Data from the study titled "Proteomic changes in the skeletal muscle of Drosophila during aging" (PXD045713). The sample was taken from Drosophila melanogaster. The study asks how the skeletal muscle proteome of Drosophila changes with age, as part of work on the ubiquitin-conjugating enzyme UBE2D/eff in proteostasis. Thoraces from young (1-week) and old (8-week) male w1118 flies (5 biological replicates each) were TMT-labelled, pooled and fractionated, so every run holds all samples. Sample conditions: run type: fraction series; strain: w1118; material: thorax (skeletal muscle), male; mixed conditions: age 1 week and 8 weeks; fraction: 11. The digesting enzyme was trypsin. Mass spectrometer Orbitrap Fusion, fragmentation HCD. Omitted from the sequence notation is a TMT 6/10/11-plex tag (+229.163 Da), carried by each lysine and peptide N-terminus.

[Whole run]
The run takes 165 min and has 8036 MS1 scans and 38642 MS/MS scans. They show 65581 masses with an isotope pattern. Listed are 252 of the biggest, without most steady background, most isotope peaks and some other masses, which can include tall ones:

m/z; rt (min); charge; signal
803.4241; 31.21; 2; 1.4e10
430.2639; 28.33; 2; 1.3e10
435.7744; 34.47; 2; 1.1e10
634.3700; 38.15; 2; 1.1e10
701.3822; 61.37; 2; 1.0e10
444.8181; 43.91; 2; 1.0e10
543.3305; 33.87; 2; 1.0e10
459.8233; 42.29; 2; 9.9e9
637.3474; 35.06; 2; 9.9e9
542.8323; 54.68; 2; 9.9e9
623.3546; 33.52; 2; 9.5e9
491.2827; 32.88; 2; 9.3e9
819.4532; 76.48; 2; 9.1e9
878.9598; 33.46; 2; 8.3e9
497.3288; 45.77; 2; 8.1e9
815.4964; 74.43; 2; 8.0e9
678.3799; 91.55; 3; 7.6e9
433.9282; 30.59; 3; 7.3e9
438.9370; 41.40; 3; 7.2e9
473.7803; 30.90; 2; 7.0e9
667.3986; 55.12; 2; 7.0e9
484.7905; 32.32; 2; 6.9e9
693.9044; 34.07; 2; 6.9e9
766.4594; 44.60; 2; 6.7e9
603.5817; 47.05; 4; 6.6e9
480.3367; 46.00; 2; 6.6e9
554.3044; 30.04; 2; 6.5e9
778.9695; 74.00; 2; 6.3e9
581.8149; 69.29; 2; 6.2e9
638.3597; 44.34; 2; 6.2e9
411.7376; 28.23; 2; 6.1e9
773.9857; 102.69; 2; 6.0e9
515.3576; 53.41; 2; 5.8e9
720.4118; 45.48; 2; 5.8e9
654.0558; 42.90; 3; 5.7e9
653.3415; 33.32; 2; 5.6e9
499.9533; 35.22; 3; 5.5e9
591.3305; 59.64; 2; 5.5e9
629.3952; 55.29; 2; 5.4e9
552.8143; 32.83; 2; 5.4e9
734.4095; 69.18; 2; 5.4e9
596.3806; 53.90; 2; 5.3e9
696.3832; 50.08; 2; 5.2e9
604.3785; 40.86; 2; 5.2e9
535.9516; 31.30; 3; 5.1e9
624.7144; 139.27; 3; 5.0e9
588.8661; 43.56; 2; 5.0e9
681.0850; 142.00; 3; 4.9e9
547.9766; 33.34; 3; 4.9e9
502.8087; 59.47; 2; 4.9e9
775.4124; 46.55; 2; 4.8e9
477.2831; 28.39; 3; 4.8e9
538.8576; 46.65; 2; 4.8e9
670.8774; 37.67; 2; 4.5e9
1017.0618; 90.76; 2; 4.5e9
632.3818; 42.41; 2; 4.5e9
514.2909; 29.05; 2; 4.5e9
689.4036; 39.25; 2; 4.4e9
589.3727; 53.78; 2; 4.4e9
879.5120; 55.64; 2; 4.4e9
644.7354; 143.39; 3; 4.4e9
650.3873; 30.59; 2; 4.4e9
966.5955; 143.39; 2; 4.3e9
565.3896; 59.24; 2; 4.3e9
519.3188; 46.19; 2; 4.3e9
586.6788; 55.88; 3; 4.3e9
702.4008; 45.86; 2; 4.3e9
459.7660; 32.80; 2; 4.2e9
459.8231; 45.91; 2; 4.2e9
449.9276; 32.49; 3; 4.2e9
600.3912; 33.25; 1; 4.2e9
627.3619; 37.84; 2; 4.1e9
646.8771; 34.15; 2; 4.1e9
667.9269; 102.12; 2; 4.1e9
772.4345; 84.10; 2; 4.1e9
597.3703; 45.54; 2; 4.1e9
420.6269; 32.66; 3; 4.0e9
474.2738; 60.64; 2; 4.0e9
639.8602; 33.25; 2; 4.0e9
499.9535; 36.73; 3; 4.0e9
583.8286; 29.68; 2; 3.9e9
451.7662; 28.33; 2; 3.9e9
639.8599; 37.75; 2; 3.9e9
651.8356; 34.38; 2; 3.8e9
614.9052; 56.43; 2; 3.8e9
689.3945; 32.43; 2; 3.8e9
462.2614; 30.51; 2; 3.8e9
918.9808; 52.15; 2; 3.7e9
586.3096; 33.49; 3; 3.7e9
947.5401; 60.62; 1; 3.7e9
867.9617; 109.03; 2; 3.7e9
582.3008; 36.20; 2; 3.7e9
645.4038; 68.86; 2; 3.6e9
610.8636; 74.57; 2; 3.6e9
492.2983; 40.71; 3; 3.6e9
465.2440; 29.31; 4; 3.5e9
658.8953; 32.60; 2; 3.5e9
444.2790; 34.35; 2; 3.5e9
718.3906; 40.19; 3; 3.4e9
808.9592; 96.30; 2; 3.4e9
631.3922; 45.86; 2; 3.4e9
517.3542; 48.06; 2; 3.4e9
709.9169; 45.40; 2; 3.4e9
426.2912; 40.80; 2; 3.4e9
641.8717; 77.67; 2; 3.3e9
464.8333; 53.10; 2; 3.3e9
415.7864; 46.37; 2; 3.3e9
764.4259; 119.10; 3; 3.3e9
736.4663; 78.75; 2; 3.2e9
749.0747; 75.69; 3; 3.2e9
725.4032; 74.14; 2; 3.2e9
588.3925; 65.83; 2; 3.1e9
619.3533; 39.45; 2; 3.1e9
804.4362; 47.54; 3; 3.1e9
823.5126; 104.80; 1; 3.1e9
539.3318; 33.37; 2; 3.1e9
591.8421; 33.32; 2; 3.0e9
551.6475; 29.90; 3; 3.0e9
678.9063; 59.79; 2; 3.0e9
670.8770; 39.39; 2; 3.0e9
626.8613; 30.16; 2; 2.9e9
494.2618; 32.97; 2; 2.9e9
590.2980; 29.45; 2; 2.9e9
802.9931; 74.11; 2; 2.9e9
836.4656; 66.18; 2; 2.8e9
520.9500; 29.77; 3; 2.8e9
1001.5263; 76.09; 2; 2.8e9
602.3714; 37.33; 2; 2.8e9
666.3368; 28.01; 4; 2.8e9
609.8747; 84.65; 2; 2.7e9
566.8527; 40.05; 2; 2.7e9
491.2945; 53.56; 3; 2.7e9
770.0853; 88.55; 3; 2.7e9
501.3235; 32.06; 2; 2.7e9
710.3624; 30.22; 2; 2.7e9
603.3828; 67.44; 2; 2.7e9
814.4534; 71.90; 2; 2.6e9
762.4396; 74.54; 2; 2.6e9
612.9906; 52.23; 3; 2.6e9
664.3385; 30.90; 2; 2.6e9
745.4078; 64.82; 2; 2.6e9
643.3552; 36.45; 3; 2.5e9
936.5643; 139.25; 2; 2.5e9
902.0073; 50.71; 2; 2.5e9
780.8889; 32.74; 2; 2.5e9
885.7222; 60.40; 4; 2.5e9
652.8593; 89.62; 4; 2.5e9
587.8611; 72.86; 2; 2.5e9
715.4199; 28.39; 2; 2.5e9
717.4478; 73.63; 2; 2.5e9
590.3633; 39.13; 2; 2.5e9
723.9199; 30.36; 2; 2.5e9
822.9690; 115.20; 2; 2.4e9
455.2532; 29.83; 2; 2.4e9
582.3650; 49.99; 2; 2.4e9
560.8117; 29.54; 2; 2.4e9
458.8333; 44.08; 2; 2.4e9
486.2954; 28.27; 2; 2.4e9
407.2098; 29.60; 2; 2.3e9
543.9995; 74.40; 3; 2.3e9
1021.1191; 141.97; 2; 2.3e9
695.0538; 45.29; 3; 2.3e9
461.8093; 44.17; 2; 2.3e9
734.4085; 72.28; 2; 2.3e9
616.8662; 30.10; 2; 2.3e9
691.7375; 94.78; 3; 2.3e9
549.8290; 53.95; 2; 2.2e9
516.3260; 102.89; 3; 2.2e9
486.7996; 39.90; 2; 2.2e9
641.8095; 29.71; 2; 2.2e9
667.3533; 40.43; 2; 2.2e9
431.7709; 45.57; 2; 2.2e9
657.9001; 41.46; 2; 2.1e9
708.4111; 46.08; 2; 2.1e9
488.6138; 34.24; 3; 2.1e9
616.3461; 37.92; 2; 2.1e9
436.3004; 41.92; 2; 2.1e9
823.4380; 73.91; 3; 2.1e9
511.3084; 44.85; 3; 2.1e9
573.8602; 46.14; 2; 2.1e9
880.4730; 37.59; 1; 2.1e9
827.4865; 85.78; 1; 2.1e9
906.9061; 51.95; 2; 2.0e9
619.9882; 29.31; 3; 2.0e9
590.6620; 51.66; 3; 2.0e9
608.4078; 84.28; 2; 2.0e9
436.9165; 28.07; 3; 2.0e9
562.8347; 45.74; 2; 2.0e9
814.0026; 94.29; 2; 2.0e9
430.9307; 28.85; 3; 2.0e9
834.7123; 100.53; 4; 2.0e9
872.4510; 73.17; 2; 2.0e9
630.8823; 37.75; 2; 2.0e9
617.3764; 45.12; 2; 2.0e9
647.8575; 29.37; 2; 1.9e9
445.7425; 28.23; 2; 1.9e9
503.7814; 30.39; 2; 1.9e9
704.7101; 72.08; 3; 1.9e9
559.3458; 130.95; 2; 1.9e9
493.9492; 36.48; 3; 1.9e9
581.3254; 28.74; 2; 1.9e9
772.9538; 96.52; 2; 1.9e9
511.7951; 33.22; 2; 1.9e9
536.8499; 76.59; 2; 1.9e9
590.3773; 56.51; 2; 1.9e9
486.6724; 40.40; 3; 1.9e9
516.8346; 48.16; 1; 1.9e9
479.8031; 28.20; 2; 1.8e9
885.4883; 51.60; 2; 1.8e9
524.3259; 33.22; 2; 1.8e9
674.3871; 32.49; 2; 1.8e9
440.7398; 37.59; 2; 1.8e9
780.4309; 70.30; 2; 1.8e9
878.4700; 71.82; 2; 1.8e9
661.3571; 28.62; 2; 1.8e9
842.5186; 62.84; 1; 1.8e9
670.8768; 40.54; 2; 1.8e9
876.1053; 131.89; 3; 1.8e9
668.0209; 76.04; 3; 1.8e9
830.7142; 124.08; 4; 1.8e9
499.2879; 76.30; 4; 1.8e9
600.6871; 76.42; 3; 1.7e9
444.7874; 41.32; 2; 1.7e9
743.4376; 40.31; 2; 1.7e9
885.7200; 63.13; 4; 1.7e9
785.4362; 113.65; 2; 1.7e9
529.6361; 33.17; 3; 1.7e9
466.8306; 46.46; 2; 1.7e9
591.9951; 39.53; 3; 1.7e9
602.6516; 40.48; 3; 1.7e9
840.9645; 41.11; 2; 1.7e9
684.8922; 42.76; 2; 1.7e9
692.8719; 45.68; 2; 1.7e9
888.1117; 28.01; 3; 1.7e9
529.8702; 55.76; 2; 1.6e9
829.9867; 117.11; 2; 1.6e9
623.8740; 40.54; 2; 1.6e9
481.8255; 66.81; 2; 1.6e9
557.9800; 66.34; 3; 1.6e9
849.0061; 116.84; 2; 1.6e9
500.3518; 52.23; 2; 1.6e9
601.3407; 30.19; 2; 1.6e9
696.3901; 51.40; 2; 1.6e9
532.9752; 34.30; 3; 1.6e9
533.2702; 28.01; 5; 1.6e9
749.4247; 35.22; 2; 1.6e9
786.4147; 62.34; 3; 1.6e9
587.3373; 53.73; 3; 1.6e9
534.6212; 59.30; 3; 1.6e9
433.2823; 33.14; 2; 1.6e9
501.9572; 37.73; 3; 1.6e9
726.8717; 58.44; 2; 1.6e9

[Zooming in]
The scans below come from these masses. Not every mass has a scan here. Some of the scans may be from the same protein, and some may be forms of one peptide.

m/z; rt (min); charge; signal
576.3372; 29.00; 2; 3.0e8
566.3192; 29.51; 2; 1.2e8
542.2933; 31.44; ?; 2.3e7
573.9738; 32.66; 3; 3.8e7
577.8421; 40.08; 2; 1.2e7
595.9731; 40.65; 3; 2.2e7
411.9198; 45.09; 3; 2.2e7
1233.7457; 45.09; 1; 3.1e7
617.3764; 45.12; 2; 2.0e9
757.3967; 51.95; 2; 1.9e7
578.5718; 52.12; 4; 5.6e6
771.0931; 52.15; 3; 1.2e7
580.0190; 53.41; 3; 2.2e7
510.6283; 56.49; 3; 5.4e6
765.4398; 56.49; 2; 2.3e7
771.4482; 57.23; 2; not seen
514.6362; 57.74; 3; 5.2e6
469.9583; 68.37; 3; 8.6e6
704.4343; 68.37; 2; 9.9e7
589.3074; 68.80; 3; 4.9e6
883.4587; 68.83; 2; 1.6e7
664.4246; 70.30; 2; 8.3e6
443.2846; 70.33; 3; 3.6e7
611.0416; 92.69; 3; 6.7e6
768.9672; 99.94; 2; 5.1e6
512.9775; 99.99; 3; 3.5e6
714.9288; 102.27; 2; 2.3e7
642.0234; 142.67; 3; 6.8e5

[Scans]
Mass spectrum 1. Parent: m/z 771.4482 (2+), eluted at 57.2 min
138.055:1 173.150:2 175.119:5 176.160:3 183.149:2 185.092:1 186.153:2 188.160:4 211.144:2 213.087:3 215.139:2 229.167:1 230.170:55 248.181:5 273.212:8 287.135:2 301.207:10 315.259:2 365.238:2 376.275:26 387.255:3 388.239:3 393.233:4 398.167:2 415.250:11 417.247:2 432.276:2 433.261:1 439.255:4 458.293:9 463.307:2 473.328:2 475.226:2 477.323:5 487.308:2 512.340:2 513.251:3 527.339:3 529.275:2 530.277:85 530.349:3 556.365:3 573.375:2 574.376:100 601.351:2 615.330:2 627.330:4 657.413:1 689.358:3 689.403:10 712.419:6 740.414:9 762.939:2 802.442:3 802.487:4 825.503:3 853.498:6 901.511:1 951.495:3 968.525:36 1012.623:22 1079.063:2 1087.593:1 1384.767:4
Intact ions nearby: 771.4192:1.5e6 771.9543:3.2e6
Peptide call: ANDPLLDPTK 99%
Protein: Eukaryotic translation initiation factor 3 subunit G-1 (eIF3g1, Q9W4X7)
Fragment ions: 183.149: PL-28 internal | 185.092: DP-28 internal | 211.144: PL internal | 213.087: DP internal | 230.170: tag ion | 273.212: a1 | 301.207: b1 | 376.275: y1 | 387.255: a2 | 393.233: y5-17^2 | 415.250: b2 | 439.255: DPLL internal | 458.293: y6^2 | 477.323: y2 | 513.251: b3-17 | 530.277: b3 | 556.365: y3-18 | 574.376: y3 | 627.330: b4 | 689.403: y4 | 712.419: a5 | 740.414: b5 | 762.939: p-17^2 | 802.487: y5 | 825.503: a6 | 853.498: b6 | 951.495: b7-17 | 968.525: b7 | 1012.623: y7

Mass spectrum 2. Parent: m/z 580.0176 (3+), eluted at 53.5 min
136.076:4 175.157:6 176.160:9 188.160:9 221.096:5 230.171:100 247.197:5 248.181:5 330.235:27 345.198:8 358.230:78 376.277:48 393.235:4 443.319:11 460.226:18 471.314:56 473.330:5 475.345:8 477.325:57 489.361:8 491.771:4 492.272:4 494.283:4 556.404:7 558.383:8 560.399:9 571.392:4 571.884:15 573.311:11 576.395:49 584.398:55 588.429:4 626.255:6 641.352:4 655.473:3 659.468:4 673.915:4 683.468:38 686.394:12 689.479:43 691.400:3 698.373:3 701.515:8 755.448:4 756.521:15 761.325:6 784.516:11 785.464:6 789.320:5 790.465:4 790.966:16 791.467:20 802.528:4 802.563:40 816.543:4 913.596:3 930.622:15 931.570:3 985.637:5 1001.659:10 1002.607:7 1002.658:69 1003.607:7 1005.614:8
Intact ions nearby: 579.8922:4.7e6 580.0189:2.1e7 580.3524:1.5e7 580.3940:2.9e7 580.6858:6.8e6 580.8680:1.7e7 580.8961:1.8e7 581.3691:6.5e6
Peptide call: YTFGQRPVALK 90%
Protein: Uncharacterized protein, isoform I (Dmel\CG8086, M9PB71)
Fragment ions: 136.076: Y immonium | 230.171: tag ion | 330.235: y4^2 | 376.277: y1 | 393.235: b1 | 489.361: y2 | 491.771: b6^2 | 492.272: b6^2 13C | 494.283: b2 | 560.399: y3 | 641.352: b3 | 659.468: y4 | 698.373: b4 | 756.521: y5

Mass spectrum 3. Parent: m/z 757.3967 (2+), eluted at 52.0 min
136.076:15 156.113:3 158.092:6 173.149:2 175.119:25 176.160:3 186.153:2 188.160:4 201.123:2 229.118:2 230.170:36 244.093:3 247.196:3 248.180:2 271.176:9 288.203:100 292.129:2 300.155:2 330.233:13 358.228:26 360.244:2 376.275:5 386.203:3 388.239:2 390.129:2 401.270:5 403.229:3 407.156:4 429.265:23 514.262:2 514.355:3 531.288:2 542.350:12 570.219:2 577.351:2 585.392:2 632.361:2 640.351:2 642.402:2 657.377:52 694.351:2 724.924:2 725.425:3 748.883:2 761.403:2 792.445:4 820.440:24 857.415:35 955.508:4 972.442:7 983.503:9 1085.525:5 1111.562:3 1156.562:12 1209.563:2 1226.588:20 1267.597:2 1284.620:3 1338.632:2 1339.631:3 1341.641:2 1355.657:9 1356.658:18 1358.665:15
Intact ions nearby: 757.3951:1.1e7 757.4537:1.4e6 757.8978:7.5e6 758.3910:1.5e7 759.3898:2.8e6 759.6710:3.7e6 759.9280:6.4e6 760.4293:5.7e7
Peptide call: QAIDYYQDLR 99%
Protein: Chromodomain-helicase-DNA-binding protein Mi-2 homolog (Mi-2, O97159)
Fragment ions: 136.076: Y immonium | 158.092: y1-17 | 175.119: y1 | 201.123: ID-28 internal | 229.118: ID internal | 230.170: tag ion | 244.093: QD internal | 271.176: y2-17 | 288.203: y2 | 292.129: YQ internal | 300.155: AID internal | 330.233: a1 | 358.228: b1 | 386.203: y3-17 | 401.270: a2 | 403.229: y3 | 407.156: YQD internal | 429.265: b2 | 514.262: y4-17 | 514.355: a3 | 531.288: y4 | 542.350: b3 | 570.219: DYYQ internal | 640.351: b4-17 | 657.377: b4 | 694.351: y5 | 748.883: p-17^2 | 792.445: a5 | 820.440: b5 | 857.415: y6 | 955.508: a6 | 972.442: y7 | 983.503: b6 | 1085.525: y8 | 1111.562: b7 | 1156.562: y9 | 1209.563: b8-17 | 1226.588: b8

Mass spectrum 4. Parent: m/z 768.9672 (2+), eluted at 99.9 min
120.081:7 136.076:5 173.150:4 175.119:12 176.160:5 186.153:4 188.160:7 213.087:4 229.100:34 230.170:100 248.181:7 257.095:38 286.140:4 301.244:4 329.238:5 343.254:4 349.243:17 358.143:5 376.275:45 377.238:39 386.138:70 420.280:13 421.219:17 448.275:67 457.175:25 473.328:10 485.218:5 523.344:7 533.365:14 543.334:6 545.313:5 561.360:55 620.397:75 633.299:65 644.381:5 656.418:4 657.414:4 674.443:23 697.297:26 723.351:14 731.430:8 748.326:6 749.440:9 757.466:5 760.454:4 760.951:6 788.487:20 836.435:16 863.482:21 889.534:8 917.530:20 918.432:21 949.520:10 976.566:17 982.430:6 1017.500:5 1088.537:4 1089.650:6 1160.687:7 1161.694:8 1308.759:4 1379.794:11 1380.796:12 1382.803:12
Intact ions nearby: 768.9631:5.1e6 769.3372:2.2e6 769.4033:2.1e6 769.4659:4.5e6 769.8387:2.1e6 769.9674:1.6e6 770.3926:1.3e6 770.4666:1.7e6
Peptide call: FAIINEPFK 90%
Protein: Chromodomain-helicase-DNA-binding protein Mi-2 homolog (Mi-2, O97159)
Fragment ions: 120.081: F immonium | 230.170: tag ion | 349.243: a1 | 376.275: y1 | 377.238: b1 | 420.280: a2 | 448.275: b2 | 523.344: y2 | 533.365: a3 | 561.360: b3 | 620.397: y3 | 674.443: b4 | 731.430: y4-18 | 749.440: y4 | 760.454: p-17^2 | 760.951: p-17^2 13C | 788.487: b5 | 863.482: y5 | 889.534: a6 | 917.530: b6 | 976.566: y6 | 1089.650: y7 | 1160.687: y8 | 1161.694: y8 13C

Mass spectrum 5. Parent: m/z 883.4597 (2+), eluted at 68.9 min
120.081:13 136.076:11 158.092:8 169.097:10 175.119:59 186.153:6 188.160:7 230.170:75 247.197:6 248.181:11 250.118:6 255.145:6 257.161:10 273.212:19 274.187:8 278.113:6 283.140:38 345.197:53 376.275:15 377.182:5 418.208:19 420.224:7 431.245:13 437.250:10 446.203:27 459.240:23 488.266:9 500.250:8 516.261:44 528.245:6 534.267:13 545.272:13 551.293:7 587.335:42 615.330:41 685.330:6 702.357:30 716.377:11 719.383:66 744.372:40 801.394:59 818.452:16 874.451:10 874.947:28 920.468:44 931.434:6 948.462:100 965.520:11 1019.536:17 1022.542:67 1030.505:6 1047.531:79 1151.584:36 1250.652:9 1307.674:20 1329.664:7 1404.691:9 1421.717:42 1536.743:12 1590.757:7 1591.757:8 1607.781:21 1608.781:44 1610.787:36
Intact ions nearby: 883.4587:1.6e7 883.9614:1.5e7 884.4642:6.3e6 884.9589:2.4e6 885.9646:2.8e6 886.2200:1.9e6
Peptide call: DNGVEGFVPANYVR 99%
Protein: Karst, isoform E (kst, A8JNJ6)
Fragment ions: 120.081: F immonium | 136.076: Y immonium | 158.092: y1-17 | 169.097: PA internal | 175.119: y1 | 230.170: tag ion | 250.118: NY-28 internal | 257.161: y2-17 | 274.187: y2 | 278.113: NY internal | 283.140: PAN internal | 345.197: b1 | 377.182: NYV internal | 420.224: y3-17 | 431.245: a2 | 437.250: y3 | 446.203: PANY internal | 459.240: b2 | 488.266: a3 | 516.261: b3 | 534.267: y4-17 | 545.272: PANYV internal | 551.293: y4 | 587.335: a4 | 615.330: b4 | 702.357: y6-17 | 716.377: a5 | 719.383: y6 | 744.372: b5 | 801.394: b6 | 818.452: y7 | 874.451: p-18^2 | 874.947: p-17^2 | 920.468: a7 | 931.434: b7-17 | 948.462: b7 | 965.520: y8 | 1019.536: a8 | 1022.542: y9 | 1030.505: b8-17 | 1047.531: b8 | 1151.584: y10 | 1250.652: y11 | 1307.674: y12 | 1329.664: b11 | 1404.691: y13-17 | 1421.717: y13

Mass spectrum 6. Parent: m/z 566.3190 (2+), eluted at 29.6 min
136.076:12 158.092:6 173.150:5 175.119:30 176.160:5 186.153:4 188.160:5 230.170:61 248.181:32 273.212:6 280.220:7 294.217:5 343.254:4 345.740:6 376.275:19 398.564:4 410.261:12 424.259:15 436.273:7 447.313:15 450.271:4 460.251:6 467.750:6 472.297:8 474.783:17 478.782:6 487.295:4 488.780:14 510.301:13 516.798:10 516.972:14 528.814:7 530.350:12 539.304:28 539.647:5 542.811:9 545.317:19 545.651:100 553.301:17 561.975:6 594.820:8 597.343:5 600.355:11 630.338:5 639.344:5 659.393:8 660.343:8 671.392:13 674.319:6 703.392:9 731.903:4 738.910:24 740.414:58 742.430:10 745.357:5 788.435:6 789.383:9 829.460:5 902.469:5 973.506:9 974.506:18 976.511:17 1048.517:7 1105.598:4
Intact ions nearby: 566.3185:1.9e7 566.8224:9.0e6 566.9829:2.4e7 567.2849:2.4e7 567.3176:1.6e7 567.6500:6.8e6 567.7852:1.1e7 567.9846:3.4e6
Peptide call: LEQAASQR 90%
Protein: Karst, isoform E (kst, A8JNJ6)
Fragment ions: 158.092: y1-17 | 175.119: y1 | 230.170: tag ion | 343.254: b1 | 472.297: b2 | 600.355: b3 | 660.343: y6 | 671.392: b4 | 742.430: b5 | 789.383: y7 | 829.460: b6

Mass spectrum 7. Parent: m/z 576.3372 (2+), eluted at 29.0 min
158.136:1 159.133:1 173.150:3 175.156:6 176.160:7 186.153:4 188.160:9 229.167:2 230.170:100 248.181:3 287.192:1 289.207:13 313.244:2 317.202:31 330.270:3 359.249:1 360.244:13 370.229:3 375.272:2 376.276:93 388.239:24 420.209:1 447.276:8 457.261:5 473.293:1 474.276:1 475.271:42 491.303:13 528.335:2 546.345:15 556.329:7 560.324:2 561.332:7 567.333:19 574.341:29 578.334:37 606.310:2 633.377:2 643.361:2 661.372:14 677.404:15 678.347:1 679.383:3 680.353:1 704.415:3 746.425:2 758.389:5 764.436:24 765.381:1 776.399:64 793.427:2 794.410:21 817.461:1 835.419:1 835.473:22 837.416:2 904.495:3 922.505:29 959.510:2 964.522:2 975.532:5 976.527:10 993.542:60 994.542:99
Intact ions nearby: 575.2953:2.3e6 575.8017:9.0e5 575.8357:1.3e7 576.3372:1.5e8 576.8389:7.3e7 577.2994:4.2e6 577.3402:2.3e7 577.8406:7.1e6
Peptide call: SASVSDK 99%
Protein: AT02348p (UQCR-C2, Q9VV75)
Fragment ions: 230.170: tag ion | 289.207: a1 | 317.202: b1 | 359.249: y1-17 | 360.244: a2 | 370.229: b2-18 | 376.276: y1 | 388.239: b2 | 447.276: a3 | 457.261: b3-18 | 473.293: y2-18 | 474.276: y2-17 | 475.271: b3 | 491.303: y2 | 546.345: a4 | 556.329: b4-18 | 560.324: y3-18 | 567.333: p-18^2 | 574.341: b4 | 578.334: y3 | 633.377: a5 | 643.361: b5-18 | 661.372: b5 | 677.404: y4 | 746.425: y5-18 | 758.389: b6-18 | 764.436: y5 | 776.399: b6 | 817.461: y6-18 | 835.473: y6

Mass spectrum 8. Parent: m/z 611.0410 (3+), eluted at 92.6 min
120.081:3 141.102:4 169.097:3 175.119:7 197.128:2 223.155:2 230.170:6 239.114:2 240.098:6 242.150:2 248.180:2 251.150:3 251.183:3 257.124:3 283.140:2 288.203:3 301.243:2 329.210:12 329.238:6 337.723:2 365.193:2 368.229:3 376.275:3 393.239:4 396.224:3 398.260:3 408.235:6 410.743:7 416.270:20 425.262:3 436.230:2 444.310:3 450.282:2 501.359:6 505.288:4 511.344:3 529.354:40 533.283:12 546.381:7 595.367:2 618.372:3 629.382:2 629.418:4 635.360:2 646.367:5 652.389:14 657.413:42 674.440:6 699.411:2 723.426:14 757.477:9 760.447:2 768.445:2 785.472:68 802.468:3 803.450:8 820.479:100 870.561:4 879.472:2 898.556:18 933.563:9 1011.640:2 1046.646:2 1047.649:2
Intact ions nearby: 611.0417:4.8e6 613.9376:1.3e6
Peptide call: VSIQQIIPAGGLHIR 99%
Protein: RE07815p (Ugt317A1, Q9W228)
Fragment ions: 141.102: PA-28 internal | 169.097: PA internal | 175.119: y1 | 223.155: LH-28 internal | 230.170: tag ion | 242.150: IQ internal | 251.150: LH internal | 257.124: QQ internal | 283.140: PAGG internal | 288.203: y2 | 301.243: a1 | 329.238: b1 | 365.193: GGLH internal | 396.224: PAGGL internal | 398.260: b2-18 | 408.235: y3-17 | 410.743: y8^2 | 416.270: b2 | 425.262: y3 | 501.359: a3 | 511.344: b3-18 | 529.354: b3 | 533.283: PAGGLH internal | 595.367: y5 | 629.418: a4 | 635.360: y6-17 | 652.389: y6 | 657.413: b4 | 723.426: y7 | 757.477: a5 | 768.445: b5-17 | 785.472: b5 | 803.450: y8-17 | 820.479: y8 | 870.561: a6 | 898.556: b6 | 933.563: y9 | 1011.640: b7 | 1046.646: y10 | 1047.649: y10 13C

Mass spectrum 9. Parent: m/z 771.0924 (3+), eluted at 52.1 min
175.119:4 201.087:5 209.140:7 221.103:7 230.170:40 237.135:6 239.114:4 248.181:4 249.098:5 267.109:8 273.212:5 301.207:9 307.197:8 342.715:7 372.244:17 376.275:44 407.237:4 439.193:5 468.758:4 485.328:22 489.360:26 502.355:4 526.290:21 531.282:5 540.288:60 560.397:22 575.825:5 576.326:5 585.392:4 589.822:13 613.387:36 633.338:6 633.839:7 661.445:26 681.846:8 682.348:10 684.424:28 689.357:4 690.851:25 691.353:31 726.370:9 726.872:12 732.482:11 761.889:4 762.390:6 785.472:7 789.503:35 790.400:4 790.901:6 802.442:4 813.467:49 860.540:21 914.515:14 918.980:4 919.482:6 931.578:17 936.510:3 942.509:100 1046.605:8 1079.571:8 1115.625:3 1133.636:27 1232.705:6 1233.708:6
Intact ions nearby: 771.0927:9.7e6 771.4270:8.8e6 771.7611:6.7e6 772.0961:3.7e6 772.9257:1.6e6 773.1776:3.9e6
Peptide call: AALQAEEHVSDAAGATALK 99%
Protein: Karst, isoform E (kst, A8JNJ6)
Fragment ions: 201.087: AE internal | 209.140: HV-28 internal | 230.170: tag ion | 237.135: HV internal | 239.114: EH-28 internal | 249.098: EH-18 internal | 267.109: EH internal | 273.212: a1 | 301.207: b1 | 372.244: b2 | 376.275: y1 | 439.193: HVSD internal | 485.328: b3 | 489.360: y2 | 531.282: b8-18^2 | 540.288: b8^2 | 560.397: y3 | 585.392: a4 | 589.822: b9^2 | 613.387: b4 | 633.338: b10^2 | 633.839: b10^2 13C | 661.445: y4 | 681.846: b11-18^2 | 682.348: b11-18^2 13C | 684.424: b5 | 690.851: b11^2 | 691.353: b11^2 13C | 726.370: b12^2 | 726.872: b12^2 13C | 732.482: y5 | 761.889: b13^2 | 762.390: b13^2 13C | 785.472: a6 | 789.503: y6 | 790.400: b14^2 | 790.901: b14^2 13C | 813.467: b6 | 860.540: y7 | 914.515: a7 | 931.578: y8 | 942.509: b7 | 1046.605: y9 | 1079.571: b8 | 1115.625: y10-18 | 1133.636: y10 | 1232.705: y11 | 1233.708: y11 13C

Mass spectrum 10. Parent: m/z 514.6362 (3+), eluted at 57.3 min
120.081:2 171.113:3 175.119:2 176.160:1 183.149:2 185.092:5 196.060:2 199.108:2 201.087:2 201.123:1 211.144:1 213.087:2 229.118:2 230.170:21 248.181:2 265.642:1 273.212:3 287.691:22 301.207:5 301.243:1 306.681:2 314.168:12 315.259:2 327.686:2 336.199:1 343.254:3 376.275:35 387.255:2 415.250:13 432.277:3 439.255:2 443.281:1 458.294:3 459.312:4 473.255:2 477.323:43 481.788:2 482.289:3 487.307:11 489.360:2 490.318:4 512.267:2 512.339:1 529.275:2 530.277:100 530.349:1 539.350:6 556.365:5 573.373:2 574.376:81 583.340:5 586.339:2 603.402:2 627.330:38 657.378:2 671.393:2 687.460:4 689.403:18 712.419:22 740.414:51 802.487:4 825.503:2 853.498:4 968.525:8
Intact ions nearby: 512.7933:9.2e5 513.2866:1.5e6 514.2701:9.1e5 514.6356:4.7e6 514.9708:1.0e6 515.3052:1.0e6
Same neutral mass as scan 1, at another charge and at about the same time. Shared peaks include scan 1's b6, b7, y1, y2, y3, y4, y5 and y6^2.
Peptide call: ANDPLLDPTK 99%
Protein: Eukaryotic translation initiation factor 3 subunit G-1 (eIF3g1, Q9W4X7)
Fragment ions: 171.113: PT-28 internal | 183.149: PL-28 internal | 185.092: DP-28 internal | 199.108: PT internal | 201.123: LD-28 internal | 211.144: PL internal | 213.087: DP internal | 229.118: LD internal | 230.170: tag ion | 273.212: a1 | 287.691: y3^2 | 301.207: b1 | 336.199: y4-18^2 | 376.275: y1 | 387.255: a2 | 415.250: b2 | 439.255: DPLL internal | 458.294: y6^2 | 459.312: y2-18 | 477.323: y2 | 512.267: b3-18 | 530.277: b3 | 556.365: y3-18 | 574.376: y3 | 627.330: b4 | 671.393: y4-18 | 689.403: y4 | 712.419: a5 | 740.414: b5 | 802.487: y5 | 825.503: a6 | 853.498: b6 | 968.525: b7

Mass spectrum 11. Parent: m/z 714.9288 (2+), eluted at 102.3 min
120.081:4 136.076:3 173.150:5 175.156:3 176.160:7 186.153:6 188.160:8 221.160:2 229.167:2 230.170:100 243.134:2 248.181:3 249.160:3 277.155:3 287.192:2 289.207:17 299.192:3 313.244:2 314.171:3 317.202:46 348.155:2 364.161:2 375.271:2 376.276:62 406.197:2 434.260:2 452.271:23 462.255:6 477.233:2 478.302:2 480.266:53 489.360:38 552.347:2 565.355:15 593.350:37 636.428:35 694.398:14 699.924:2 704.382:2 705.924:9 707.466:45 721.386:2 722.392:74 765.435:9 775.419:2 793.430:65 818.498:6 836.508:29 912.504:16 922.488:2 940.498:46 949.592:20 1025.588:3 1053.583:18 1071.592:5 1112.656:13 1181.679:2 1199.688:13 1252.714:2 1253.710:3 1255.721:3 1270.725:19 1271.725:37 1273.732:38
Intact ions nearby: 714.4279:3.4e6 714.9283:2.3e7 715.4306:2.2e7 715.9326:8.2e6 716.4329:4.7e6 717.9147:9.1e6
Peptide call: SYLEAFLK 99%
Protein: RE45246p (CG7889, Q8SYQ1)
Fragment ions: 120.081: F immonium | 136.076: Y immonium | 230.170: tag ion | 243.134: LE internal | 249.160: YL-28 internal | 277.155: YL internal | 289.207: a1 | 314.171: LEA internal | 317.202: b1 | 348.155: EAF internal | 376.276: y1 | 406.197: YLE internal | 452.271: a2 | 462.255: b2-18 | 477.233: YLEA internal | 480.266: b2 | 489.360: y2 | 565.355: a3 | 593.350: b3 | 636.428: y3 | 694.398: a4 | 704.382: b4-18 | 705.924: p-18^2 | 707.466: y4 | 722.392: b4 | 765.435: a5 | 775.419: b5-18 | 793.430: b5 | 818.498: y5-18 | 836.508: y5 | 912.504: a6 | 922.488: b6-18 | 940.498: b6 | 949.592: y6 | 1025.588: a7 | 1053.583: b7 | 1112.656: y7

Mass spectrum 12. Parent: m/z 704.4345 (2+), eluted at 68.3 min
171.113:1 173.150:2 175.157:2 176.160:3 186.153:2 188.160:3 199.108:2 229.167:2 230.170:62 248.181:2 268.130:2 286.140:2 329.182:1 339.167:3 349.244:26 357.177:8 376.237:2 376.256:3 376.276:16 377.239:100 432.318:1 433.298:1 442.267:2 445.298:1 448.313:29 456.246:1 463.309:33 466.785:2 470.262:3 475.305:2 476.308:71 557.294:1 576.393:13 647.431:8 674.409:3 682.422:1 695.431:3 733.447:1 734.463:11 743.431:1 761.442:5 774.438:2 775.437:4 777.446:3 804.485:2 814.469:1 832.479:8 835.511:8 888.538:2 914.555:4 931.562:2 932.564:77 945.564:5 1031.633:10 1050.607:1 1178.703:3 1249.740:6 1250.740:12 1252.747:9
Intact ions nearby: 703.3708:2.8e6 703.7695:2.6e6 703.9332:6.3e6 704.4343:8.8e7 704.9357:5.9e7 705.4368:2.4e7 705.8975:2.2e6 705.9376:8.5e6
Peptide call: FVPTSAISK 99%
Protein: CHK domain ov2 (CHKov2, Q9VBS0)
Fragment ions: 171.113: PT-28 internal | 199.108: PT internal | 230.170: tag ion | 268.130: PTS-18 internal | 286.140: PTS internal | 349.244: a1 | 357.177: PTSA internal | 376.276: y1 | 377.239: b1 | 445.298: y2-18 | 448.313: a2 | 463.309: y2 | 466.785: y7^2 | 470.262: PTSAI internal | 476.308: b2 | 557.294: PTSAIS internal | 576.393: y3 | 647.431: y4 | 674.409: b4 | 695.431: p-18^2 | 733.447: a5 | 734.463: y5 | 743.431: b5-18 | 761.442: b5 | 804.485: a6 | 814.469: b6-18 | 832.479: b6 | 835.511: y6 | 914.555: y7-18 | 932.564: y7 | 945.564: b7 | 1031.633: y8

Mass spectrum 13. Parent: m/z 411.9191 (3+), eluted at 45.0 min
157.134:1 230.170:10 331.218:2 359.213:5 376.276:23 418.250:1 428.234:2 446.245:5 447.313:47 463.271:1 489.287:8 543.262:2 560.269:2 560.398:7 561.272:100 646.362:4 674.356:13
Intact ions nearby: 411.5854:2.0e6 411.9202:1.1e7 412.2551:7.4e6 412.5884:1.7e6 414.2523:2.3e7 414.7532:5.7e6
Peptide call: ESDILAK 99%
Protein: 10 kDa heat shock protein, mitochondrial (Dmel\CG11267, Q9VU35)
Fragment ions: 230.170: tag ion | 331.218: a1 | 359.213: b1 | 376.276: y1 | 418.250: a2 | 428.234: b2-18 | 446.245: b2 | 447.313: y2 | 543.262: b3-18 | 560.398: y3 | 561.272: b3 | 646.362: a4 | 674.356: b4

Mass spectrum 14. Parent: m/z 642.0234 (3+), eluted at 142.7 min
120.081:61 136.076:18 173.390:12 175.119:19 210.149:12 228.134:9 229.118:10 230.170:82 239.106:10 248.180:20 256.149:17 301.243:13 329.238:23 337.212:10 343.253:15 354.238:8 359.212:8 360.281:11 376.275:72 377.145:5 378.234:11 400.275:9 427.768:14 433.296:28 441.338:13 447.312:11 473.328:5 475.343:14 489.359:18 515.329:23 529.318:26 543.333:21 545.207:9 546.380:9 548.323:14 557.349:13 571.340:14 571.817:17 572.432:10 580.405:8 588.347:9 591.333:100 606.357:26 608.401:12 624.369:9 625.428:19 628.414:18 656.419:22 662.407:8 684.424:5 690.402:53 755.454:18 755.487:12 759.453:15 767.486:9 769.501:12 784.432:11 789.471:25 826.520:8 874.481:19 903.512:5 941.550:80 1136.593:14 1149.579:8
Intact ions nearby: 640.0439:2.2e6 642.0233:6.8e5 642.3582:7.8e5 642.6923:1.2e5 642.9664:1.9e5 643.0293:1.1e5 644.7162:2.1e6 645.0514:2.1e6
Peptide call: VFDVVNFDMINIIR 99%
Protein: peptidylprolyl isomerase (Dmel\CG3511, Q960Q8)
Fragment ions: 120.081: F immonium | 175.119: y1 | 230.170: tag ion | 301.243: a1 | 329.238: b1 | 377.145: NFD internal | 515.329: y4 | 591.333: b3 | 628.414: y5 | 662.407: a4 | 690.402: b4 | 759.453: y6 | 789.471: b5 | 874.481: y7 | 903.512: b6

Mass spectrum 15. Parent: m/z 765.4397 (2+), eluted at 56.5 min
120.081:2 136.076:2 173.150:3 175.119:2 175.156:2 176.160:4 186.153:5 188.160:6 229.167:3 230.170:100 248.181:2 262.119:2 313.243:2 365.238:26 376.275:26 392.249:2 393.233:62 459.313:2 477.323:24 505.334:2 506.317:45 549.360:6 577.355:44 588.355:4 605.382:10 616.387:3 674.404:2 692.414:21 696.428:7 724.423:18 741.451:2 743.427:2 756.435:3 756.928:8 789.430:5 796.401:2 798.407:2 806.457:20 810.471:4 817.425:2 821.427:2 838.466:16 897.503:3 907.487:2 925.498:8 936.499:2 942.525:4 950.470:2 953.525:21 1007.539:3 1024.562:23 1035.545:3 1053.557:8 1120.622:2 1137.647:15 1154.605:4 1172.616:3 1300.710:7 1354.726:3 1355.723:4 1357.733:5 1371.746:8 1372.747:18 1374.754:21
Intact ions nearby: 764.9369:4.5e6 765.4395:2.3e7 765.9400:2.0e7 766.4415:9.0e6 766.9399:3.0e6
Peptide call: YLAFNSQTK 99%
Protein: Protein obstructor-E (obst-E, Q9VMM6)
Fragment ions: 120.081: F immonium | 136.076: Y immonium | 230.170: tag ion | 262.119: FN internal | 365.238: a1 | 376.275: y1 | 393.233: b1 | 459.313: y2-18 | 477.323: y2 | 506.317: b2 | 549.360: a3 | 577.355: b3 | 588.355: y3-17 | 605.382: y3 | 674.404: y4-18 | 692.414: y4 | 696.428: a4 | 724.423: b4 | 756.435: p-18^2 | 756.928: p-17^2 | 789.430: y5-17 | 806.457: y5 | 810.471: a5 | 838.466: b5 | 897.503: a6 | 907.487: b6-18 | 925.498: b6 | 936.499: y6-17 | 953.525: y6 | 1007.539: y7-17 | 1024.562: y7 | 1035.545: b7-18 | 1053.557: b7 | 1120.622: y8-17 | 1137.647: y8 | 1154.605: b8

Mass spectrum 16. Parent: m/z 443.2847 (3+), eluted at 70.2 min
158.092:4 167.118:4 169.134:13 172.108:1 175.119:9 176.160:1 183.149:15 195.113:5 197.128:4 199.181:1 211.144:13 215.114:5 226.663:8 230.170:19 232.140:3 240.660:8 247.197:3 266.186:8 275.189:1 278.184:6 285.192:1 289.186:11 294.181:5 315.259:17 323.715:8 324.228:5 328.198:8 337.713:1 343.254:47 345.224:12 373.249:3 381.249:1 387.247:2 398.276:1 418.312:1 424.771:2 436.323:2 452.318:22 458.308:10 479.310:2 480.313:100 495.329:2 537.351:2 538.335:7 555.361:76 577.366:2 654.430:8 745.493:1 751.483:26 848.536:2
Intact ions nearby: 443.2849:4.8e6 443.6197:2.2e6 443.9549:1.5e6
Peptide call: LHPPVPILGR 99%
Protein: Probable cytochrome P450 4d21 (Cyp4d21, Q9VLZ7)
Fragment ions: 158.092: y1-17 | 167.118: PP-28 internal | 169.134: PV-28 internal | 175.119: y1 | 183.149: PI-28 internal | 195.113: PP internal | 197.128: PV internal | 211.144: PI internal | 215.114: y2-17 | 230.170: tag ion | 232.140: y2 | 240.660: b2^2 | 278.184: y5^2 | 289.186: b3^2 | 294.181: PPV internal | 315.259: a1 | 324.228: PIL internal | 328.198: y3-17 | 337.713: b4^2 | 343.254: b1 | 345.224: y3 | 381.249: PILG internal | 387.247: b5^2 | 424.771: y8^2 | 452.318: a2 | 458.308: y4 | 480.313: b2 | 538.335: y5-17 | 555.361: y5 | 577.366: b3 | 654.430: y6 | 751.483: y7 | 848.536: y8

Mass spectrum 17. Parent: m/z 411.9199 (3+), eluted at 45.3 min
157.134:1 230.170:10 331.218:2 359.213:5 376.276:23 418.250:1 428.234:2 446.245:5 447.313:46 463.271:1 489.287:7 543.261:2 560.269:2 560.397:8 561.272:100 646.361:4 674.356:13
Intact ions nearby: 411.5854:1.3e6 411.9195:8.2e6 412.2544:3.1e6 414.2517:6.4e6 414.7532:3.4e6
The same precursor as scan 13 and at about the same time. The peaks in common include that scan's b1, b2, b3, b4, y1, y2 and y3.
Peptide call: ESDILAK 99%
Protein: 10 kDa heat shock protein, mitochondrial (Dmel\CG11267, Q9VU35)
Fragment ions: 230.170: tag ion | 331.218: a1 | 359.213: b1 | 376.276: y1 | 418.250: a2 | 428.234: b2-18 | 446.245: b2 | 447.313: y2 | 543.261: b3-18 | 560.397: y3 | 561.272: b3 | 646.361: a4 | 674.356: b4

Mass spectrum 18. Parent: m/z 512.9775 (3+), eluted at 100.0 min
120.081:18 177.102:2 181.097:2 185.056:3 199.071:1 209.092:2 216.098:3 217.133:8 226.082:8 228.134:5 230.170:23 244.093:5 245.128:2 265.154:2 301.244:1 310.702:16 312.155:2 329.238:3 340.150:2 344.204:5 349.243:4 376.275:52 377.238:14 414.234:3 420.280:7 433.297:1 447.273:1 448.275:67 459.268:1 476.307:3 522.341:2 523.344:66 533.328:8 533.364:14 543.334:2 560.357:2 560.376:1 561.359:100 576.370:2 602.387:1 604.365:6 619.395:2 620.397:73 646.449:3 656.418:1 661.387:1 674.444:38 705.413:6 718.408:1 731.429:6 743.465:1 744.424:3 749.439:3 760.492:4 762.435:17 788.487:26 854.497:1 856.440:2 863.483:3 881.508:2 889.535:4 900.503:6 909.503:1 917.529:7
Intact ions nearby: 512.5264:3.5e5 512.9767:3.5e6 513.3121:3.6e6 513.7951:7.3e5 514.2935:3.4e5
The same neutral mass as scan 4, at another charge and at about the same time. The peaks in common include that scan's b4, b5, b6, y1, y2, y3, y4 and y5.
Peptide call: FAIINEPFK 99%
Protein: Chromodomain-helicase-DNA-binding protein Mi-2 homolog (Mi-2, O97159)
Fragment ions: 120.081: F immonium | 216.098: NE-28 internal | 217.133: PF-28 internal | 226.082: NE-18 internal | 228.134: IN internal | 230.170: tag ion | 244.093: NE internal | 245.128: PF internal | 310.702: y3^2 | 349.243: a1 | 376.275: y1 | 377.238: b1 | 420.280: a2 | 448.275: b2 | 523.344: y2 | 533.364: a3 | 561.359: b3 | 602.387: y3-18 | 620.397: y3 | 646.449: a4 | 674.444: b4 | 731.429: y4-18 | 749.439: y4 | 760.492: a5 | 788.487: b5 | 863.483: y5 | 889.535: a6 | 900.503: b6-17 | 917.529: b6

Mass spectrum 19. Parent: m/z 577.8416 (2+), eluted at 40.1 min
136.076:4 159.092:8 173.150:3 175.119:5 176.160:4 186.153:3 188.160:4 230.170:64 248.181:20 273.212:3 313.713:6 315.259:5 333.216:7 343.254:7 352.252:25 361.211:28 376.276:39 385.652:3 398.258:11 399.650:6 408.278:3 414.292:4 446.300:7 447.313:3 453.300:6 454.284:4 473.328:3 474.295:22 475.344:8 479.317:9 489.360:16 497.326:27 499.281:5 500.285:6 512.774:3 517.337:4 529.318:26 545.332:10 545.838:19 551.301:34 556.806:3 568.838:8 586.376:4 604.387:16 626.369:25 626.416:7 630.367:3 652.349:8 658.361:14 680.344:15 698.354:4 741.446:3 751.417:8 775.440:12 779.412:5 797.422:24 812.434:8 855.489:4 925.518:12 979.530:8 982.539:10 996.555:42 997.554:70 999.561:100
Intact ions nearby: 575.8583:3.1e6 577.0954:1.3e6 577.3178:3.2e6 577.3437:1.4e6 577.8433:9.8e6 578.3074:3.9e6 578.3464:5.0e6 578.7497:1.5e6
Peptide call: no reliable match

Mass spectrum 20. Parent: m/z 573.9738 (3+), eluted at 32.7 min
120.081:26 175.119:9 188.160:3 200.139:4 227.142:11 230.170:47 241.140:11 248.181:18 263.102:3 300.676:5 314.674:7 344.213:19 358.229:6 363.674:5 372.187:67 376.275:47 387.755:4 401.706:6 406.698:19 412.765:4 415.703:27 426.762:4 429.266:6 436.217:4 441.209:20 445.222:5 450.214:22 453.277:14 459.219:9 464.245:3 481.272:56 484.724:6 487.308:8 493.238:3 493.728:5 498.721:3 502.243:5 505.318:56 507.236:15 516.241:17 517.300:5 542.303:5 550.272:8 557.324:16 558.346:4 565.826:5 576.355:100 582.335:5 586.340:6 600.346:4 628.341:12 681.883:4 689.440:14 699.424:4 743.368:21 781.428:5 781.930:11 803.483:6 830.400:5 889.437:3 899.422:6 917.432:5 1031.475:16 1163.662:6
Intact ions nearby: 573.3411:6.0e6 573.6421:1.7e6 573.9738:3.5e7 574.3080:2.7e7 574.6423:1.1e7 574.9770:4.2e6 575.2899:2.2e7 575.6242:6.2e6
Peptide call: NHFDSSNIAEK 99%
Protein: Karst, isoform E (kst, A8JNJ6)
Fragment ions: 120.081: F immonium | 230.170: tag ion | 241.140: b2^2 | 263.102: FD internal | 314.674: b3^2 | 344.213: b1 | 363.674: b4-17^2 | 372.187: b4^2 | 376.275: y1 | 406.698: b5-18^2 | 415.703: b5^2 | 450.214: b6-18^2 | 453.277: a2 | 459.219: b6^2 | 464.245: b2-17 | 481.272: b2 | 487.308: y2-18 | 505.318: y2 | 507.236: b7-18^2 | 516.241: b7^2 | 558.346: y3-18 | 576.355: y3 | 600.346: a3 | 628.341: b3 | 689.440: y4 | 743.368: b4 | 803.483: y5 | 830.400: b5 | 889.437: a6 | 899.422: b6-18 | 917.432: b6 | 1031.475: b7

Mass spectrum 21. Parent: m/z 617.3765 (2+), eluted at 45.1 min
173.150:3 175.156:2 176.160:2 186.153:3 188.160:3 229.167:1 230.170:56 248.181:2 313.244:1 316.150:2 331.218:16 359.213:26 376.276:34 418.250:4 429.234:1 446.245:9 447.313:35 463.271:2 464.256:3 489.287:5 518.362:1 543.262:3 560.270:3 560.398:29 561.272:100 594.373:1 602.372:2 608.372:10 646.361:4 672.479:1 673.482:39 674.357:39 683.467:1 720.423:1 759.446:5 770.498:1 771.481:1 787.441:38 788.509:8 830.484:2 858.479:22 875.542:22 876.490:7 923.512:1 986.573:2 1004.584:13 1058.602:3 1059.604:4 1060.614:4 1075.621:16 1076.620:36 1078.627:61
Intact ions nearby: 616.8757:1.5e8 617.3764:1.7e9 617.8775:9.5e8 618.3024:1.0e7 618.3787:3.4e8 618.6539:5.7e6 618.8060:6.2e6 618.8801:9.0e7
Same neutral mass as scan 17, in a different charge state and at about the same time. Recurring here: that scan's b1, b2, b3, b4, y1, y2 and y3.
Peptide call: ESDILAK 99%
Protein: 10 kDa heat shock protein, mitochondrial (Dmel\CG11267, Q9VU35)
Fragment ions: 230.170: tag ion | 316.150: SDI internal | 331.218: a1 | 359.213: b1 | 376.276: y1 | 418.250: a2 | 429.234: SDIL internal | 446.245: b2 | 447.313: y2 | 543.262: b3-18 | 560.398: y3 | 561.272: b3 | 608.372: p-18^2 | 646.361: a4 | 673.482: y4 | 674.357: b4 | 759.446: a5 | 770.498: y5-18 | 771.481: y5-17 | 787.441: b5 | 788.509: y5 | 830.484: a6 | 858.479: b6 | 875.542: y6

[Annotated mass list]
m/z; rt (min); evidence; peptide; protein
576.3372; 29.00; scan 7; SASVSDK; UQCR-C2
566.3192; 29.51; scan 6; LEQAASQR; kst
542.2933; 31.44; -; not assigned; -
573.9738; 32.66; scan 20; NHFDSSNIAEK; kst
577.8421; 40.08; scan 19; not assigned; -
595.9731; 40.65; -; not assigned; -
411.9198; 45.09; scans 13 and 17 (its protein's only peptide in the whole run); ESDILAK; 10 kDa heat shock protein, mitochondrial (Q9VU35) (rests on one peptide)
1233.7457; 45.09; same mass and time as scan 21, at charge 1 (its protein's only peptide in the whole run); ESDILAK; 10 kDa heat shock protein, mitochondrial (Q9VU35) (rests on one peptide)
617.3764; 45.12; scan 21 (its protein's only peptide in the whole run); ESDILAK; 10 kDa heat shock protein, mitochondrial (Q9VU35) (rests on one peptide)
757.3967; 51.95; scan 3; QAIDYYQDLR; Mi-2
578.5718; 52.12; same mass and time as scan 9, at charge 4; AALQAEEHVSDAAGATALK; kst
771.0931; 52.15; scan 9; AALQAEEHVSDAAGATALK; kst
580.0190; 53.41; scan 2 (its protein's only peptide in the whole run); YTFGQRPVALK; Uncharacterized protein, isoform I (M9PB71) (rests on one peptide)
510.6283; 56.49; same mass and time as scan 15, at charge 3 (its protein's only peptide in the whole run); YLAFNSQTK; obst-E (rests on one peptide)
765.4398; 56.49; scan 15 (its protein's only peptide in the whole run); YLAFNSQTK; obst-E (rests on one peptide)
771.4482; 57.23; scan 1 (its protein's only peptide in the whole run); ANDPLLDPTK; eIF3g1 (rests on one peptide)
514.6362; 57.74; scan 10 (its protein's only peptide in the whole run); ANDPLLDPTK; eIF3g1 (rests on one peptide)
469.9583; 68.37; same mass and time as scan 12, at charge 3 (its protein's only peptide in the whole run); FVPTSAISK; CHKov2 (rests on one peptide)
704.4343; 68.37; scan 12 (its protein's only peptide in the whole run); FVPTSAISK; CHKov2 (rests on one peptide)
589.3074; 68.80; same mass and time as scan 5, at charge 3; DNGVEGFVPANYVR; kst
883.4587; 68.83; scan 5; DNGVEGFVPANYVR; kst
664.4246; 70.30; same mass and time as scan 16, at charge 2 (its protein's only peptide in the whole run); LHPPVPILGR; Cyp4d21 (rests on one peptide)
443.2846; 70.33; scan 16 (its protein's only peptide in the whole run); LHPPVPILGR; Cyp4d21 (rests on one peptide)
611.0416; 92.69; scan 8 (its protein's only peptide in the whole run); VSIQQIIPAGGLHIR; Ugt317A1 (rests on one peptide)
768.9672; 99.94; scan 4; FAIINEPFK; Mi-2
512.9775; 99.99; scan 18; FAIINEPFK; Mi-2
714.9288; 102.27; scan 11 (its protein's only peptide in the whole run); SYLEAFLK; RE45246p (Q8SYQ1) (rests on one peptide)
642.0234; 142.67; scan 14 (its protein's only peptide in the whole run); VFDVVNFDMINIIR; peptidylprolyl isomerase (Q960Q8) (rests on one peptide)

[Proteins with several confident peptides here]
- Scans 3, 4 and 18: 2 peptides of Chromodomain-helicase-DNA-binding protein Mi-2 homolog (Mi-2, O97159). These scans cover residues 656-665 and 1788-1796 of its 1982 residues.
- Scans 5, 6, 9 and 20: 4 peptides of Karst, isoform E (kst, A8JNJ6). These scans cover residues 922-935, 1548-1555, 2102-2120 and 3216-3226 of its 4337 residues.